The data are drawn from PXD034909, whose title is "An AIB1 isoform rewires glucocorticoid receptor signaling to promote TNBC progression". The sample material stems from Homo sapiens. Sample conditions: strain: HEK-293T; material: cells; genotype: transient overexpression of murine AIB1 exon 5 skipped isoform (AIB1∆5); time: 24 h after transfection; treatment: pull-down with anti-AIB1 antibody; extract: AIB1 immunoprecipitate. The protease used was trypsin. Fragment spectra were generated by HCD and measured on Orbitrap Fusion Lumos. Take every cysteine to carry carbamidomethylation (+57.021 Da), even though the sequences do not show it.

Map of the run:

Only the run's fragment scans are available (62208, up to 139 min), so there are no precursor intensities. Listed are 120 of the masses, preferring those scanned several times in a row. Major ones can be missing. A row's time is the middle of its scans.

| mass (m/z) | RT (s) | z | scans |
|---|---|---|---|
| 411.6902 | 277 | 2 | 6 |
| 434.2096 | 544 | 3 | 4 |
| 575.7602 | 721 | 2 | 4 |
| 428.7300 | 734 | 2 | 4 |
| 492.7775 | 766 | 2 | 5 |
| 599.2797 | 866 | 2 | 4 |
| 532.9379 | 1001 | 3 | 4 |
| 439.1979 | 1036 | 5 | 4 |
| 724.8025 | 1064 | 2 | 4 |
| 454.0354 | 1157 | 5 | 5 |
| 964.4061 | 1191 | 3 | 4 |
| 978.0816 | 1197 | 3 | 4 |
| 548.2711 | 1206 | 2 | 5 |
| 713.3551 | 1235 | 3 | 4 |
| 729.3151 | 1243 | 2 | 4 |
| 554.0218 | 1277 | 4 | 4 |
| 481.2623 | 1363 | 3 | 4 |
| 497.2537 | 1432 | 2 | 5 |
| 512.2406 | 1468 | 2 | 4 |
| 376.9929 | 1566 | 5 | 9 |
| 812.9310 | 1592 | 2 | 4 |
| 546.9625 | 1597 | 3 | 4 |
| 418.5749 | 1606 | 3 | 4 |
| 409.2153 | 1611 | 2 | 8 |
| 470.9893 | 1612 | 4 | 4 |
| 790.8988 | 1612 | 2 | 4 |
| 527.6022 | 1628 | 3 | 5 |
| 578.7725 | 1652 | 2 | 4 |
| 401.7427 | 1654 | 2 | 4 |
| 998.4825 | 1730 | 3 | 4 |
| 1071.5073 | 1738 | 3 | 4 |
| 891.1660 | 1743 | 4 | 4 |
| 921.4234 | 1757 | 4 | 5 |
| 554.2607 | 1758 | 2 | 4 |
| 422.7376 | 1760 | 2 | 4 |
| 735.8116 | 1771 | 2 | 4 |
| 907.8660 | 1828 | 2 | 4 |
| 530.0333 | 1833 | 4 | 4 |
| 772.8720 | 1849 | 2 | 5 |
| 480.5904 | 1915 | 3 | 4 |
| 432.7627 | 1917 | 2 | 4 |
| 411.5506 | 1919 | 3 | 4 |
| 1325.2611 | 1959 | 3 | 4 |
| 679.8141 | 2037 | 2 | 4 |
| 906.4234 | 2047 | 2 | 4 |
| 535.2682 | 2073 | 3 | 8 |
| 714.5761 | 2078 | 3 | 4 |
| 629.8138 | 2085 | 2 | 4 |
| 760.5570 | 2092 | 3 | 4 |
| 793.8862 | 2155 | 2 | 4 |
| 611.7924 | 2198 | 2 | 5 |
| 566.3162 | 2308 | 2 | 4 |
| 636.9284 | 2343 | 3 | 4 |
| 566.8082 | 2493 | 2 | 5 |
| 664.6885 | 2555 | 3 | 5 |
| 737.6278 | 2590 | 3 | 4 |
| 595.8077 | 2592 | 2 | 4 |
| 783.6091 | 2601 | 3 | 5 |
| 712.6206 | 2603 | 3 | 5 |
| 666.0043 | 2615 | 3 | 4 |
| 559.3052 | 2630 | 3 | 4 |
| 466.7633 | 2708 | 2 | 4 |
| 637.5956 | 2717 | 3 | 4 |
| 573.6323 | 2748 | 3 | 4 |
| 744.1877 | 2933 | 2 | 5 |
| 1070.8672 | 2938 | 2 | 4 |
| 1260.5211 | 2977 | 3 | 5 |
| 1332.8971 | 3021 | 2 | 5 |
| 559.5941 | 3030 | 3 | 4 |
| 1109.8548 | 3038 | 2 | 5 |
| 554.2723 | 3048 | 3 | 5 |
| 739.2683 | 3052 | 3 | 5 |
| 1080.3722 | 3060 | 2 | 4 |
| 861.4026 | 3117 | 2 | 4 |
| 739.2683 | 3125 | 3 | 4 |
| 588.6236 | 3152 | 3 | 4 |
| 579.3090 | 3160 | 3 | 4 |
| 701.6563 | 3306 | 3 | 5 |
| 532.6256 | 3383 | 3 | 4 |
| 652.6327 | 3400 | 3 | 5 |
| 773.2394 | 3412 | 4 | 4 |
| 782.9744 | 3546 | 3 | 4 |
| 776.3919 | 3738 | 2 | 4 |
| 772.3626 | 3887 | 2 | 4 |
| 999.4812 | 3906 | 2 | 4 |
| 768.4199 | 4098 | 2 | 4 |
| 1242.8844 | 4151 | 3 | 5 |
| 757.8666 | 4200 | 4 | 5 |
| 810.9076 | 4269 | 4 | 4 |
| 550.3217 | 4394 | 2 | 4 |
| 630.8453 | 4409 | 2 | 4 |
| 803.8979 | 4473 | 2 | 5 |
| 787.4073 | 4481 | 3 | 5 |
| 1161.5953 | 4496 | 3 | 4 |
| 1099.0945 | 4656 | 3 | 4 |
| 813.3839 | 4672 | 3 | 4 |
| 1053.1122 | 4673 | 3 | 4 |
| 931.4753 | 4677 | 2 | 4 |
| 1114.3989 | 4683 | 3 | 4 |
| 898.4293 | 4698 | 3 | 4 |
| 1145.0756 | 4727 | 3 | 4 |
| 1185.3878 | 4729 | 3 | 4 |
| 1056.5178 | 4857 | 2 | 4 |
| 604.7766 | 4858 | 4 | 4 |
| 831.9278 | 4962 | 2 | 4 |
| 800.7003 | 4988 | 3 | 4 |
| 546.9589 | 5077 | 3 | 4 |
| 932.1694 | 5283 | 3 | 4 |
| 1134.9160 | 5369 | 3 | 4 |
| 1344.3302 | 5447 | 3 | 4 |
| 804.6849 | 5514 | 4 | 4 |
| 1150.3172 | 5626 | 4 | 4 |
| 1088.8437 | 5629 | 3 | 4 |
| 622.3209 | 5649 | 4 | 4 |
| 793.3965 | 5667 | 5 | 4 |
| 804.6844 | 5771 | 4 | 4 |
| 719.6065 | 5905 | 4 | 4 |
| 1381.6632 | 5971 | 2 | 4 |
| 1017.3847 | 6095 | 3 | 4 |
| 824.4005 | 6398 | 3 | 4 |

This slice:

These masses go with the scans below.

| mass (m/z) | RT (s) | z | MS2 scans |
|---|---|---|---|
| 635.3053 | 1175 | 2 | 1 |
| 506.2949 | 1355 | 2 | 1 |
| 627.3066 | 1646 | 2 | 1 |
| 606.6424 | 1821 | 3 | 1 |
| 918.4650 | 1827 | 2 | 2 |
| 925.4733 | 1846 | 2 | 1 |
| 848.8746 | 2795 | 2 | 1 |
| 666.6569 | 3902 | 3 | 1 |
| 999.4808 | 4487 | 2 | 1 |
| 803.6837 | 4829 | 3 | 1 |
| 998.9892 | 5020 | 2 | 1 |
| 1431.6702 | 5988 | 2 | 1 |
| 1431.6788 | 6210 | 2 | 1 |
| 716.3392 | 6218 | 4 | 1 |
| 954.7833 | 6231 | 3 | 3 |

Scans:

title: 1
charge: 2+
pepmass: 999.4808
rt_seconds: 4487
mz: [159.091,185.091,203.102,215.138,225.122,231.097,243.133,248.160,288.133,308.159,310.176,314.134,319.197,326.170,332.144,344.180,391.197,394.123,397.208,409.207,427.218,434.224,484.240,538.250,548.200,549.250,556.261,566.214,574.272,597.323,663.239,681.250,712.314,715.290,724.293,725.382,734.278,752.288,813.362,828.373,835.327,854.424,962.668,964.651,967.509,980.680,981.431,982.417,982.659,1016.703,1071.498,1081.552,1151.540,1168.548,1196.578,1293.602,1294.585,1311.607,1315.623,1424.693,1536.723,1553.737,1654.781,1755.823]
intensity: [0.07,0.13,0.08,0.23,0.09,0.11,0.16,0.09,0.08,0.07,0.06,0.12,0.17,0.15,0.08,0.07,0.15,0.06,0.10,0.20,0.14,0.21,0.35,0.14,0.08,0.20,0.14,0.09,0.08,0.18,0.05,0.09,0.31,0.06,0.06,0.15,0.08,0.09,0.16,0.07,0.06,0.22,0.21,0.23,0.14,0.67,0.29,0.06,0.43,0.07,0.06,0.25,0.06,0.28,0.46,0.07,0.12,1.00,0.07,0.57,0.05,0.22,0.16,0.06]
Sequence: ELTTEIDN(deam)NIEQISSYK
Confidence in the match: probable
Next best: ELTTEIDNN(deam)IEQISSYK (unlikely)
The doubt is over which residue is modified.
Peak annotations (first sequence):
m/z 185.09: internal-TT-H2O
m/z 203.10: internal-TT
m/z 215.14: a2
m/z 225.12: b2-H2O
m/z 231.10: internal-TE
m/z 243.13: b2
m/z 310.18: y2
m/z 314.13: internal-TTE-H2O
m/z 326.17: b3-H2O
m/z 332.14: internal-TTE
m/z 344.18: b3
m/z 397.21: y3
m/z 427.22: b4-H2O
m/z 484.24: y4
m/z 556.26: b5-H2O
m/z 574.27: b5
m/z 597.32: y5
m/z 725.38: y6
m/z 854.42: y7
m/z 967.51: y8
m/z 1081.55: y9
m/z 1196.58: y10
m/z 1293.60: y11-H2O
m/z 1294.59: y11-NH3
m/z 1311.61: y11
m/z 1424.69: y12
m/z 1553.74: y13
m/z 1654.78: y14
m/z 1755.82: y15

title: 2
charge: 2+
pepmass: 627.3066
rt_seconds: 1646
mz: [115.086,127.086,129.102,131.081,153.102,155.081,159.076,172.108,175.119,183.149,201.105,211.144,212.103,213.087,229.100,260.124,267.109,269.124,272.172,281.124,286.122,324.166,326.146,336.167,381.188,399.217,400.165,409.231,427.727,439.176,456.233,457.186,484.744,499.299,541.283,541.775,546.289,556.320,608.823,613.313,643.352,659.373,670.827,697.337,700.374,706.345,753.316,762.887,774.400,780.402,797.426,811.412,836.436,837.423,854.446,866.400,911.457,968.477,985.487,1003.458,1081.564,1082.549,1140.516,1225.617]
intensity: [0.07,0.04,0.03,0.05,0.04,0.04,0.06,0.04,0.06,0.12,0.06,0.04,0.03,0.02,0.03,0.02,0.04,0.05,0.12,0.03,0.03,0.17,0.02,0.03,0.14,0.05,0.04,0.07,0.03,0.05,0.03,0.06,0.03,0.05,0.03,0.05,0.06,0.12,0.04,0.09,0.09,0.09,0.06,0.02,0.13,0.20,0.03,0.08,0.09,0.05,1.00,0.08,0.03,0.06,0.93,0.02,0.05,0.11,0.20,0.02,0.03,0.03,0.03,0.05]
Sequence: GGGPMGPGSGPNLR
Confidence in the match: confident
Peak annotations:
m/z 127.09: internal-GP-CO
m/z 155.08: internal-GP
m/z 175.12: y1
m/z 201.11: internal-PM-CO
m/z 212.10: internal-PN
m/z 229.10: internal-PM
m/z 269.12: b4
m/z 286.12: internal-GPM
m/z 399.22: y8(2+)
m/z 400.17: b5
m/z 427.73: y9(2+)
m/z 439.18: b6-H2O
m/z 457.19: b6
m/z 499.30: y4
m/z 541.78: y11(2+)
m/z 556.32: y5
m/z 643.35: y6
m/z 700.37: y7
m/z 780.40: y8-NH3
m/z 797.43: y8
m/z 836.44: y9-H2O
m/z 837.42: y9-NH3
m/z 854.45: y9
m/z 985.49: y10
m/z 1082.55: y11

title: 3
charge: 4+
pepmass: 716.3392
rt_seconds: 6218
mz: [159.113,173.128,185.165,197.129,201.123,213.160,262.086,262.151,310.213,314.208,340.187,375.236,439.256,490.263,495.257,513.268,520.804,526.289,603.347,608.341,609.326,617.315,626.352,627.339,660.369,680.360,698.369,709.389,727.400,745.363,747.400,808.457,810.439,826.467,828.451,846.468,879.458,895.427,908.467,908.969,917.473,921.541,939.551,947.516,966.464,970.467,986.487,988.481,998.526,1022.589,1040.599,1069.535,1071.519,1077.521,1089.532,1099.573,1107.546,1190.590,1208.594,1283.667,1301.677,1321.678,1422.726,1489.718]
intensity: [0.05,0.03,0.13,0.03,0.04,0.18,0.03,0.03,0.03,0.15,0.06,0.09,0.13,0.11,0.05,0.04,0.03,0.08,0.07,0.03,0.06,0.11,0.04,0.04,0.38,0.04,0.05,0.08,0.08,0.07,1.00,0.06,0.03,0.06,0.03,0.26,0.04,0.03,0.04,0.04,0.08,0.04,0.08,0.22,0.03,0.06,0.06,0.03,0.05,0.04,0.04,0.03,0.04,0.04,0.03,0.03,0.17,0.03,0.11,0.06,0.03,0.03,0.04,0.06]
Sequence: unassigned

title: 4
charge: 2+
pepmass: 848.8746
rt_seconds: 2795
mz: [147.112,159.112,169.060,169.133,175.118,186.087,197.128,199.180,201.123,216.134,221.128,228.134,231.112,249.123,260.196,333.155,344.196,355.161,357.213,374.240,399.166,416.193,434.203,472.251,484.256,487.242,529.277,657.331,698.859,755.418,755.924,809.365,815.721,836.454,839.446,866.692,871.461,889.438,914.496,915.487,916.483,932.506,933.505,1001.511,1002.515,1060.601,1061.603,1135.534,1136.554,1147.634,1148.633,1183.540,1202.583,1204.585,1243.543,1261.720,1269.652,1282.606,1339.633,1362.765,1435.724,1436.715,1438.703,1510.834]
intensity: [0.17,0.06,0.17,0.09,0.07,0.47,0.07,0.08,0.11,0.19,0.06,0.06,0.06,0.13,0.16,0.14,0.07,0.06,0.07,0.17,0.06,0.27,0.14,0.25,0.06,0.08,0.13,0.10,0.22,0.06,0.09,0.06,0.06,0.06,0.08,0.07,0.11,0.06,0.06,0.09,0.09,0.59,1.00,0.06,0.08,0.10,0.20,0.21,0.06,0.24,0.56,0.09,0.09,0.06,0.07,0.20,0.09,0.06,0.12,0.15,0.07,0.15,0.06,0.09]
Sequence: MEDSVGCLETAEEVK
Confidence in the match: possible
Peak annotations:
m/z 147.11: y1
m/z 357.21: y3-H2O
m/z 487.24: y4-NH3
m/z 1135.53: y10

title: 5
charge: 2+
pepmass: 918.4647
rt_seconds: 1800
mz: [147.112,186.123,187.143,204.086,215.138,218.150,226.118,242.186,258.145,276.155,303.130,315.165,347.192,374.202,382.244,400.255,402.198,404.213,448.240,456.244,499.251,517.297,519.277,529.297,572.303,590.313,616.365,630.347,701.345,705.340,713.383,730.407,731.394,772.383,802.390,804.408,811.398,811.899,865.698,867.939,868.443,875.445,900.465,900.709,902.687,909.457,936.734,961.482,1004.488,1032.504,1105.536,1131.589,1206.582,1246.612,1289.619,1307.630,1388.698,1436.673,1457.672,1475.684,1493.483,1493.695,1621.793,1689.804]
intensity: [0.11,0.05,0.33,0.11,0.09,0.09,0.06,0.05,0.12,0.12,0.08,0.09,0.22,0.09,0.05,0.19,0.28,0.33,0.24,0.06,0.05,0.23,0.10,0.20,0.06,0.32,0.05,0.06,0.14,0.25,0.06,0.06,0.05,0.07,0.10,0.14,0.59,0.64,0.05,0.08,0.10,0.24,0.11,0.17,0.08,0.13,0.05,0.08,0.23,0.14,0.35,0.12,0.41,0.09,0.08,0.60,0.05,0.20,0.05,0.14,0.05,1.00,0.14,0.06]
Sequence: TLKGETTTEAVDAATAEK
Confidence in the match: confident
Peak annotations:
m/z 147.11: y1
m/z 186.12: internal-KG
m/z 187.14: a2
m/z 215.14: b2
m/z 242.19: internal-LK
m/z 258.15: y2-H2O
m/z 276.16: y2
m/z 315.17: internal-KGE
m/z 347.19: y3
m/z 382.24: b4-H2O
m/z 400.26: b4
m/z 448.24: y4
m/z 519.28: y5
m/z 529.30: b5
m/z 572.30: y6-H2O
m/z 590.31: y6
m/z 630.35: b6
m/z 705.34: y7
m/z 713.38: b7-H2O
m/z 731.39: b7
m/z 772.38: b16-NH3(2+)
m/z 802.39: y16-H2O(2+)
m/z 804.41: y8
m/z 811.40: y16(2+)
m/z 811.90: y16(2+) M+1
m/z 867.94: y17(2+)
m/z 868.44: y17(2+) M+1
m/z 875.45: y9
m/z 909.46: p-H2O(2+)
m/z 961.48: b9
m/z 1004.49: y10
m/z 1105.54: y11
m/z 1131.59: b11
m/z 1206.58: y12
m/z 1246.61: b12
m/z 1289.62: y13-H2O
m/z 1307.63: y13
m/z 1388.70: b14
m/z 1436.67: y14
m/z 1475.68: y15-H2O
m/z 1493.70: y15
m/z 1621.79: y16
m/z 1689.80: b17

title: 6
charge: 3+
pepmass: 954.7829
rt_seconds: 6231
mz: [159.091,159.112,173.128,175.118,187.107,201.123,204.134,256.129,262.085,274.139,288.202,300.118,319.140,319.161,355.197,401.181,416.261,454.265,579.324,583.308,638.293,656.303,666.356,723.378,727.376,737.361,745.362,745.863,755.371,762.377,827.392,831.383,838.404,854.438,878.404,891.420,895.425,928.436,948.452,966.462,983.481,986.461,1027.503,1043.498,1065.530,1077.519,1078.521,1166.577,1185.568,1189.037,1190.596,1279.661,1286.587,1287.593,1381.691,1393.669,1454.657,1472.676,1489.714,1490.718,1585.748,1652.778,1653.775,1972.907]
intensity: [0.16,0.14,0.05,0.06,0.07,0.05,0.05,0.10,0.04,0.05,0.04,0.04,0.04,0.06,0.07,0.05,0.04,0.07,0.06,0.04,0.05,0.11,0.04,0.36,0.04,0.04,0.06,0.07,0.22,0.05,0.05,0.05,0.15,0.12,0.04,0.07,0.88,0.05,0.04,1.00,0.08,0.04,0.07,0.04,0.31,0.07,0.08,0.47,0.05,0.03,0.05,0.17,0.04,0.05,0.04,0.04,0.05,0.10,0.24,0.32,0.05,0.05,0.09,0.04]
Sequence: SVSLTCMINGFYPSDISVEWEKN(deam)GK
Confidence in the match: probable
Peak annotations:
m/z 159.09: imm(W)
m/z 159.11: a2
m/z 187.11: b2
m/z 204.13: y2
m/z 256.13: b3-H2O
m/z 274.14: b3
m/z 319.16: y3
m/z 745.36: y13(2+)
m/z 745.86: y13(2+) M+1
m/z 762.38: y6
m/z 891.42: y7
m/z 1077.52: y9
m/z 1078.52: y9 M+1
m/z 1190.60: y10
m/z 1286.59: y22-NH3(2+)
m/z 1472.68: y13-NH3
m/z 1489.71: y13
m/z 1490.72: y13 M+1
m/z 1652.78: y14
m/z 1653.78: y14 M+1

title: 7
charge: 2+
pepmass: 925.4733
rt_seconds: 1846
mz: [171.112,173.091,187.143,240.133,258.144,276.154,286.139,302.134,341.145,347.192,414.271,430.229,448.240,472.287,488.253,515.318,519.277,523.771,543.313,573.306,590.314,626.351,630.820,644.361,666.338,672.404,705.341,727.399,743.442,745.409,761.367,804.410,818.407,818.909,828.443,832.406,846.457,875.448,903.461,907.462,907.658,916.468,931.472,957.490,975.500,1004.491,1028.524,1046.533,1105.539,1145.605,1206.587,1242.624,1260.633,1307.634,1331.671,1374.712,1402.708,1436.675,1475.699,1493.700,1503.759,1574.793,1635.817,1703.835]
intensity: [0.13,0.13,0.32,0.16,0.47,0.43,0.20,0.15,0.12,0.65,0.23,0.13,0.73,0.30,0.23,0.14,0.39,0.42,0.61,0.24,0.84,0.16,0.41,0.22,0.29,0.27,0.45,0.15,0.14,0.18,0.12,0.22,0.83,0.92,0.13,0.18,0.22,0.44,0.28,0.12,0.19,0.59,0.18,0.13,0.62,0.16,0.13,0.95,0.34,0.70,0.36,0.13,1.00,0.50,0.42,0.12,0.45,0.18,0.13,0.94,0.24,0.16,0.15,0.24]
Against scan 5, the neutral mass is about 14.02 Da heavier. Shared peaks include scan 5's y8, y9, y10, y11, y12, y13, y14 and y15. Moved by the same mass: that scan's b4 to 414.27, b5 to 543.31, b6 to 644.36, b7 to 745.41, b9 to 975.50.
Sequence: TLK(me)GETTTEAVDAATAEK
Confidence in the match: probable
Peak annotations:
m/z 171.11: internal-AV
m/z 173.09: internal-AT
m/z 187.14: a2
m/z 258.14: y2-H2O
m/z 276.15: y2
m/z 286.14: internal-AVD
m/z 302.13: internal-TEA
m/z 347.19: y3
m/z 414.27: b4
m/z 430.23: y4-H2O
m/z 448.24: y4
m/z 488.25: b9(2+)
m/z 515.32: a5
m/z 519.28: y5
m/z 523.77: b10(2+)
m/z 543.31: b5
m/z 573.31: b11(2+)
m/z 590.31: y6
m/z 626.35: b6-H2O
m/z 630.82: b12(2+)
m/z 644.36: b6
m/z 666.34: b13(2+)
m/z 705.34: y7
m/z 727.40: b7-H2O
m/z 745.41: b7
m/z 804.41: y8
m/z 818.41: y16(2+)
m/z 818.91: y16(2+) M+1
m/z 828.44: b8-H2O
m/z 846.46: b8
m/z 875.45: y9
m/z 916.47: p-H2O(2+)
m/z 957.49: b9-H2O
m/z 975.50: b9
m/z 1004.49: y10
m/z 1028.52: b10-H2O
m/z 1046.53: b10
m/z 1105.54: y11
m/z 1145.61: b11
m/z 1206.59: y12
m/z 1242.62: b12-H2O
m/z 1260.63: b12
m/z 1307.63: y13
m/z 1331.67: b13
m/z 1374.71: a14
m/z 1402.71: b14
m/z 1436.68: y14
m/z 1475.70: y15-H2O
m/z 1493.70: y15
m/z 1503.76: b15
m/z 1574.79: b16
m/z 1635.82: y16
m/z 1703.84: b17

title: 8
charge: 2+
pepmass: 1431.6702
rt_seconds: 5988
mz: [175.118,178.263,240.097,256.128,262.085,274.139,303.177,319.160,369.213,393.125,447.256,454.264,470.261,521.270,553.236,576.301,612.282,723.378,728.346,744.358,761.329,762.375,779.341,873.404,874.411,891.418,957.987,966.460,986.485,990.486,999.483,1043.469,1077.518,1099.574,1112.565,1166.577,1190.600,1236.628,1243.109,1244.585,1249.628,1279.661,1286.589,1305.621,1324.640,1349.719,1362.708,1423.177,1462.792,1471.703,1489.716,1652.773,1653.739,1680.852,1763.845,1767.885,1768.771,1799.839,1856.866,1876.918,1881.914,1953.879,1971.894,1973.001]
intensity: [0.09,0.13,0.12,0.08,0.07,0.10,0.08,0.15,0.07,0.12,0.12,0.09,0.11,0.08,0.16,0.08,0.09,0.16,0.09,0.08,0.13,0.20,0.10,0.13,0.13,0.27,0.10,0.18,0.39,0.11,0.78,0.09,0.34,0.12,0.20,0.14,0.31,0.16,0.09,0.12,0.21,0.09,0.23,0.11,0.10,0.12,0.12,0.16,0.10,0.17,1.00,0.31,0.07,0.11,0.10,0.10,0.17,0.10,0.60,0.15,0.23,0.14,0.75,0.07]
The same neutral mass as scan 6, at another charge, but 4 min earlier. Shared peaks include that scan's b3, y3, y6, y7, y9, y10, y13 and y14.
Sequence: SVSLTCMINGFYPSDISVEWEKN(deam)GK
Confidence in the match: probable
Peak annotations:
m/z 256.13: b3-H2O
m/z 262.09: internal-TC
m/z 274.14: b3
m/z 319.16: y3
m/z 369.21: b4-H2O
m/z 393.13: internal-TCM
m/z 447.26: y4
m/z 470.26: b5-H2O
m/z 576.30: y5
m/z 744.36: y6-H2O
m/z 761.33: b7-H2O
m/z 762.38: y6
m/z 779.34: b7
m/z 873.40: y7-H2O
m/z 874.41: b8-H2O
m/z 891.42: y7
m/z 990.49: y8
m/z 1077.52: y9
m/z 1190.60: y10
m/z 1286.59: y22-NH3(2+)
m/z 1305.62: y11
m/z 1471.70: y13-H2O
m/z 1489.72: y13
m/z 1652.77: y14
m/z 1768.77: b16-NH3
m/z 1799.84: y15
m/z 1856.87: y16

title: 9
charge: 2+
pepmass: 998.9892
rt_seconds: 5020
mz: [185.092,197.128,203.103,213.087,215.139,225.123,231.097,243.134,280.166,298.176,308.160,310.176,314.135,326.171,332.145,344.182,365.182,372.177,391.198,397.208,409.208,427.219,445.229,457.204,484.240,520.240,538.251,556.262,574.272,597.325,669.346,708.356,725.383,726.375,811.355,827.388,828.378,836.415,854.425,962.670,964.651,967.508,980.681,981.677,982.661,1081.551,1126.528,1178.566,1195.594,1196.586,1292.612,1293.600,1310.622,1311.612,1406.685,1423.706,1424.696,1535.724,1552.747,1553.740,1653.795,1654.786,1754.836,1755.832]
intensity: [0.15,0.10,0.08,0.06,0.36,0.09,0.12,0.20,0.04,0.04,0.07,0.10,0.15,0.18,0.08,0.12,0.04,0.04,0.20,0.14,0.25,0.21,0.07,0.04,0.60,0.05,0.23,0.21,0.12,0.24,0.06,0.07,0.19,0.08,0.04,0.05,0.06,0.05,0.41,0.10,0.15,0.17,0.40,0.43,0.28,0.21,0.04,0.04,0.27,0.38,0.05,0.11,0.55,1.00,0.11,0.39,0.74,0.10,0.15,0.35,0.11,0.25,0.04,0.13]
Against scan 1, the neutral mass is about 0.98 Da lighter. Shared peaks include scan 1's y2, y3, y4, y5, y6, y7, y8 and y9. Moved by the same mass: scan 1's y10 to 1195.59, y11 to 1310.62, y12 to 1423.71, y13 to 1552.75, y14 to 1653.80.
Sequence: ELTTEIDNNIEQISSYK
Confidence in the match: confident
Peak annotations:
m/z 185.09: internal-TT-H2O
m/z 203.10: internal-TT
m/z 213.09: internal-TE-H2O
m/z 215.14: a2
m/z 225.12: b2-H2O
m/z 231.10: internal-TE
m/z 243.13: b2
m/z 310.18: y2
m/z 314.14: internal-TTE-H2O
m/z 326.17: b3-H2O
m/z 332.15: internal-TTE
m/z 344.18: b3
m/z 397.21: y3
m/z 427.22: b4-H2O
m/z 445.23: b4
m/z 457.20: internal-IDNN
m/z 484.24: y4
m/z 556.26: b5-H2O
m/z 574.27: b5
m/z 597.33: y5
m/z 669.35: b6-H2O
m/z 708.36: y6-NH3
m/z 725.38: y6
m/z 836.42: y7-H2O
m/z 854.43: y7
m/z 967.51: y8
m/z 1081.55: y9
m/z 1126.53: b10-NH3
m/z 1178.57: y10-NH3
m/z 1195.59: y10
m/z 1292.61: y11-H2O
m/z 1293.60: y11-NH3
m/z 1310.62: y11
m/z 1406.69: y12-NH3
m/z 1423.71: y12
m/z 1535.72: y13-NH3
m/z 1552.75: y13
m/z 1653.80: y14
m/z 1754.84: y15

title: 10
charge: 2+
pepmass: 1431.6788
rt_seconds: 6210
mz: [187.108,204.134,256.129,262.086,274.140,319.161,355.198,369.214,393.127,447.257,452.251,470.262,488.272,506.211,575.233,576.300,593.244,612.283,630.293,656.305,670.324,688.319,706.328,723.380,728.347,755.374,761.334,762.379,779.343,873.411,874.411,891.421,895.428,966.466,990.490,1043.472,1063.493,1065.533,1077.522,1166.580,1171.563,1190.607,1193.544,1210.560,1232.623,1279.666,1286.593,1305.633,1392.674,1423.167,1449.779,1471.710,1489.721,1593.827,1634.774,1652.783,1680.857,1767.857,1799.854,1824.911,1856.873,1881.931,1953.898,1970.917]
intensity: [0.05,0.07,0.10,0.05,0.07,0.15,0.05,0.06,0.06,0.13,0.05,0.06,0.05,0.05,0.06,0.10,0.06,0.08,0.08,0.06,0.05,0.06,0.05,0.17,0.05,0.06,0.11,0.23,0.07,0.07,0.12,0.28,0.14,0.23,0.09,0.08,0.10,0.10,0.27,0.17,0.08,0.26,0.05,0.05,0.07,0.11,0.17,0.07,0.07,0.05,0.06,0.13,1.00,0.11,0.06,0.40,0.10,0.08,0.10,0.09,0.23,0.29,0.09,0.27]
Same neutral mass as scan 6, in a different charge state and at about the same time. Shared peaks include scan 6's y2, y3, y6, y7, y9, y10, y13 and y14.
Sequence: SVSLTCMINGFYPSDISVEWEKN(deam)GK
Confidence in the match: probable
Peak annotations:
m/z 187.11: b2
m/z 204.13: y2
m/z 256.13: b3-H2O
m/z 262.09: internal-TC
m/z 274.14: b3
m/z 319.16: y3
m/z 369.21: b4-H2O
m/z 393.13: internal-TCM
m/z 447.26: y4
m/z 470.26: b5-H2O
m/z 488.27: b5
m/z 506.21: internal-LTCM
m/z 576.30: y5
m/z 630.29: b6-H2O
m/z 688.32: y12-NH3(2+)
m/z 761.33: b7-H2O
m/z 762.38: y6
m/z 779.34: b7
m/z 873.41: y7-H2O
m/z 874.41: b8-H2O
m/z 891.42: y7
m/z 990.49: y8
m/z 1063.49: b10
m/z 1077.52: y9
m/z 1190.61: y10
m/z 1193.54: b11-NH3
m/z 1210.56: b11
m/z 1286.59: y22-NH3(2+)
m/z 1305.63: y11
m/z 1392.67: y12
m/z 1423.17: p-NH3(2+)
m/z 1471.71: y13-H2O
m/z 1489.72: y13
m/z 1634.77: y14-H2O
m/z 1652.78: y14
m/z 1799.85: y15
m/z 1856.87: y16
m/z 1953.90: b18-H2O
m/z 1970.92: y17

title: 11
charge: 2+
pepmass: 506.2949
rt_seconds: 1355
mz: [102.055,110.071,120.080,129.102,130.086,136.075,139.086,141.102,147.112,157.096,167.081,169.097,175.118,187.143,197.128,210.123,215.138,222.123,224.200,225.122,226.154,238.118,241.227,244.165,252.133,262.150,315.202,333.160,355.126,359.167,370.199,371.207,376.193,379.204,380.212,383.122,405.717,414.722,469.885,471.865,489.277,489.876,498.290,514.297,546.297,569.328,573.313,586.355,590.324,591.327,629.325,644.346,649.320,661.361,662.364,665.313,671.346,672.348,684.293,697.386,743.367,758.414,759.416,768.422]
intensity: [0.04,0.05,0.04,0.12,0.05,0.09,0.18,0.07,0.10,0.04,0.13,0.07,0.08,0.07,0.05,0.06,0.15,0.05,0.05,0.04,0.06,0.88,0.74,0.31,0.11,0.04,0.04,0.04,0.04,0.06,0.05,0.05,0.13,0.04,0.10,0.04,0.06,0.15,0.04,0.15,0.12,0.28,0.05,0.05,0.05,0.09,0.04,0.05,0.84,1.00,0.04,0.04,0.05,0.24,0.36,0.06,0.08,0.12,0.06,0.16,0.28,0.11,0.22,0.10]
Sequence: RRQQQAPK
Confidence in the match: probable
Peak annotations:
m/z 129.10: y1-H2O
m/z 130.09: y1-NH3
m/z 147.11: y1
m/z 226.15: y2-H2O
m/z 244.17: y2
m/z 315.20: y3
m/z 569.33: b4
m/z 697.39: b5
m/z 768.42: b6

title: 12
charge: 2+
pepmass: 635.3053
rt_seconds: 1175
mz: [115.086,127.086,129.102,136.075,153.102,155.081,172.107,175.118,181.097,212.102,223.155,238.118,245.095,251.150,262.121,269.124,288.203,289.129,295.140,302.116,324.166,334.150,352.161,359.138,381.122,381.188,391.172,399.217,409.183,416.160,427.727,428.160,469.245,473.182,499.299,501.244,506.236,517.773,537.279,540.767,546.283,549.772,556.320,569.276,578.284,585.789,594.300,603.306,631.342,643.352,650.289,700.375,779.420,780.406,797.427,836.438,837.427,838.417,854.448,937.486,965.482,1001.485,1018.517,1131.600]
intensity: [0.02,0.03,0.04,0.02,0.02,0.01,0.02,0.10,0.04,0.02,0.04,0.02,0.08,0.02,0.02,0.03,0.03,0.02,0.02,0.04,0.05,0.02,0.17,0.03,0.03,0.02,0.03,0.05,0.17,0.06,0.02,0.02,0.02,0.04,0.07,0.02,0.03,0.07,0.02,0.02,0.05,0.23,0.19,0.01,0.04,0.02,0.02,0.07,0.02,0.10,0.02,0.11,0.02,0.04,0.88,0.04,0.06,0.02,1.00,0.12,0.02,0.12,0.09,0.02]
Compared with scan 2, the neutral mass is about 16.00 Da heavier. Recurring here: scan 2's y4, y5, y6, y7, y8, y8(2+), y9 and y9(2+). Shifted by that mass, divided by the ion's charge: scan 2's b5 to 416.16, b6 to 473.18, y10 to 1001.49, y11(2+) to 549.77.
Sequence: GGGPM(ox)GPGSGPNLR
Confidence in the match: confident
Peak annotations:
m/z 127.09: internal-GP-CO
m/z 155.08: internal-GP
m/z 175.12: y1
m/z 212.10: internal-PN
m/z 245.10: internal-PM(ox)
m/z 269.12: b4
m/z 288.20: y2
m/z 302.12: internal-GPM(ox)
m/z 352.16: b5-CH4SO
m/z 359.14: internal-GGPM(ox)
m/z 399.22: y8(2+)
m/z 409.18: b6-CH4SO
m/z 416.16: b5
m/z 427.73: y9(2+)
m/z 469.25: y10-CH4SO(2+)
m/z 473.18: b6
m/z 499.30: y4
m/z 501.24: y10(2+)
m/z 506.24: b7-CH4SO
m/z 517.77: y11-CH4SO(2+)
m/z 540.77: y11-H2O(2+)
m/z 546.28: y12-CH4SO(2+)
m/z 549.77: y11(2+)
m/z 556.32: y5
m/z 569.28: y12-H2O(2+)
m/z 578.28: y12(2+)
m/z 603.31: p-CH4SO(2+)
m/z 643.35: y6
m/z 650.29: b9-CH4SO
m/z 700.38: y7
m/z 779.42: y8-H2O
m/z 780.41: y8-NH3
m/z 797.43: y8
m/z 836.44: y9-H2O
m/z 837.43: y9-NH3
m/z 854.45: y9
m/z 937.49: y10-CH4SO
m/z 1001.49: y10

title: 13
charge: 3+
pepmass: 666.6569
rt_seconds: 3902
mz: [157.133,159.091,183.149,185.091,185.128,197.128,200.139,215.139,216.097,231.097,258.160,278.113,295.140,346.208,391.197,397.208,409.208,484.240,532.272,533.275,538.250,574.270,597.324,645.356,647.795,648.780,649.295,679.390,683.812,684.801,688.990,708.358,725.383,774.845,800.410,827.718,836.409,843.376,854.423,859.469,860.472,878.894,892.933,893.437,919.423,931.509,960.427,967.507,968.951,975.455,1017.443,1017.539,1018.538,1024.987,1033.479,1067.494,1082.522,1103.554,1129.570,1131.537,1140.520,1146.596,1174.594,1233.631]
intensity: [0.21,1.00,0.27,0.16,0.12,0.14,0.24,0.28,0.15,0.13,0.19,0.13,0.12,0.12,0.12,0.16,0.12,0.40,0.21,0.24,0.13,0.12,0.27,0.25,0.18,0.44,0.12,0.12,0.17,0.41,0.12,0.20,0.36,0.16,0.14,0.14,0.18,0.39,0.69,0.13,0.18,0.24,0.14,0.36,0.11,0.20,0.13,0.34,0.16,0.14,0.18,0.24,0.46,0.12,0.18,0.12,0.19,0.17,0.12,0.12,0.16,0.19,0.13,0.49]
The same neutral mass as scan 1, at another charge, but 10 min earlier. A modification may sit on another residue here, which would move the fragments between the two sites. Recurring here: that scan's b5, y3, y4, y5, y6, y7 and y8.
Sequence: ELTTEIDNN(deam)IEQISSYK
Confidence in the match: possible
Next best: ELTTEIDN(deam)NIEQISSYK (unlikely)
The doubt is over which residue is modified.
Peak annotations (first sequence):
m/z 215.14: a2
m/z 397.21: y3
m/z 484.24: y4
m/z 574.27: b5
m/z 597.32: y5
m/z 647.80: y11-NH3(2+)
m/z 708.36: y6-NH3
m/z 725.38: y6
m/z 836.41: y7-H2O
m/z 854.42: y7
m/z 967.51: y8

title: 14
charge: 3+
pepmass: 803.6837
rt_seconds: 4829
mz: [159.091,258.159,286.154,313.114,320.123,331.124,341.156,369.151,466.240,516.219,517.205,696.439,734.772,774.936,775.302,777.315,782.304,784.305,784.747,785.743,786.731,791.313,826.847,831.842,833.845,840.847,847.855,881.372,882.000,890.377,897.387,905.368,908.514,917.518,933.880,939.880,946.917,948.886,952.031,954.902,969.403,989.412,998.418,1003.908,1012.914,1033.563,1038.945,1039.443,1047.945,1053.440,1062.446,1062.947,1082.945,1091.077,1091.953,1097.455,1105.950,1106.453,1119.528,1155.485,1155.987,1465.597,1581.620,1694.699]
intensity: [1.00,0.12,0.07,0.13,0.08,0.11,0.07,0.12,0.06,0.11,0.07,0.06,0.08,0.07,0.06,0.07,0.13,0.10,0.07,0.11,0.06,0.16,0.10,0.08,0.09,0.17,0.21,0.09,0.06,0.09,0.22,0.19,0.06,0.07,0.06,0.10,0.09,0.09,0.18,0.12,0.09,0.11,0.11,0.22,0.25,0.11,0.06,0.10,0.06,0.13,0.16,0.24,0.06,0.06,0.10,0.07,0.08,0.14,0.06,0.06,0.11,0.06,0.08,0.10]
Sequence: unidentified

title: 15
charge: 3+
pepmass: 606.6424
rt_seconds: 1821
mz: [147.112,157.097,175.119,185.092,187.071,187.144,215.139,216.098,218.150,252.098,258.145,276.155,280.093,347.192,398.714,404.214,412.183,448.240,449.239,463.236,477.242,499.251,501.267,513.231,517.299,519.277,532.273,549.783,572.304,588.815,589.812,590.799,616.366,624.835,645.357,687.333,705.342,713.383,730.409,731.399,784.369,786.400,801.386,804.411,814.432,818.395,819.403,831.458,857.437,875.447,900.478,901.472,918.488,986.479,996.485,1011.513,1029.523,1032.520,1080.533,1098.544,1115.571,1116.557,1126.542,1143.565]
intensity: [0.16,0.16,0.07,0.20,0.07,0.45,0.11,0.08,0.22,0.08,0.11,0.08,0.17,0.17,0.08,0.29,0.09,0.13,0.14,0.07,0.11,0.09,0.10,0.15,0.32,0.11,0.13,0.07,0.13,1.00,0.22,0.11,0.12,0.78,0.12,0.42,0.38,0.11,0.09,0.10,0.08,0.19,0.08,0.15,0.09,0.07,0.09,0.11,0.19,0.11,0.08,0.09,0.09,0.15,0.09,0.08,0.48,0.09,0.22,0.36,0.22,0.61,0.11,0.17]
Sequence: unidentified

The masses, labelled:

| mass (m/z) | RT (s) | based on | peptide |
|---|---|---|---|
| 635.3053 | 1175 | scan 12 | GGGPM(ox)GPGSGPNLR |
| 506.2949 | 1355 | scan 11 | RRQQQAPK |
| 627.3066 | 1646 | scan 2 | GGGPMGPGSGPNLR |
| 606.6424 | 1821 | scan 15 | unlabelled |
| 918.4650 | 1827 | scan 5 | TLKGETTTEAVDAATAEK |
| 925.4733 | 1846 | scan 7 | TLK(me)GETTTEAVDAATAEK |
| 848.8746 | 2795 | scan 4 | MEDSVGCLETAEEVK (uncertain) |
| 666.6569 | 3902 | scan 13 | ELTTEIDNN(deam)IEQISSYK (site uncertain) |
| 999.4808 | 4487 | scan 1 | ELTTEIDN(deam)NIEQISSYK (site uncertain) |
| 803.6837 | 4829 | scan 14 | unlabelled |
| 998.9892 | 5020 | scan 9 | ELTTEIDNNIEQISSYK |
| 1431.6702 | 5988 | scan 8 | SVSLTCMINGFYPSDISVEWEKN(deam)GK |
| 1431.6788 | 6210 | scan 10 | SVSLTCMINGFYPSDISVEWEKN(deam)GK |
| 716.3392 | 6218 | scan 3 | unlabelled |
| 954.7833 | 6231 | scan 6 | SVSLTCMINGFYPSDISVEWEKN(deam)GK |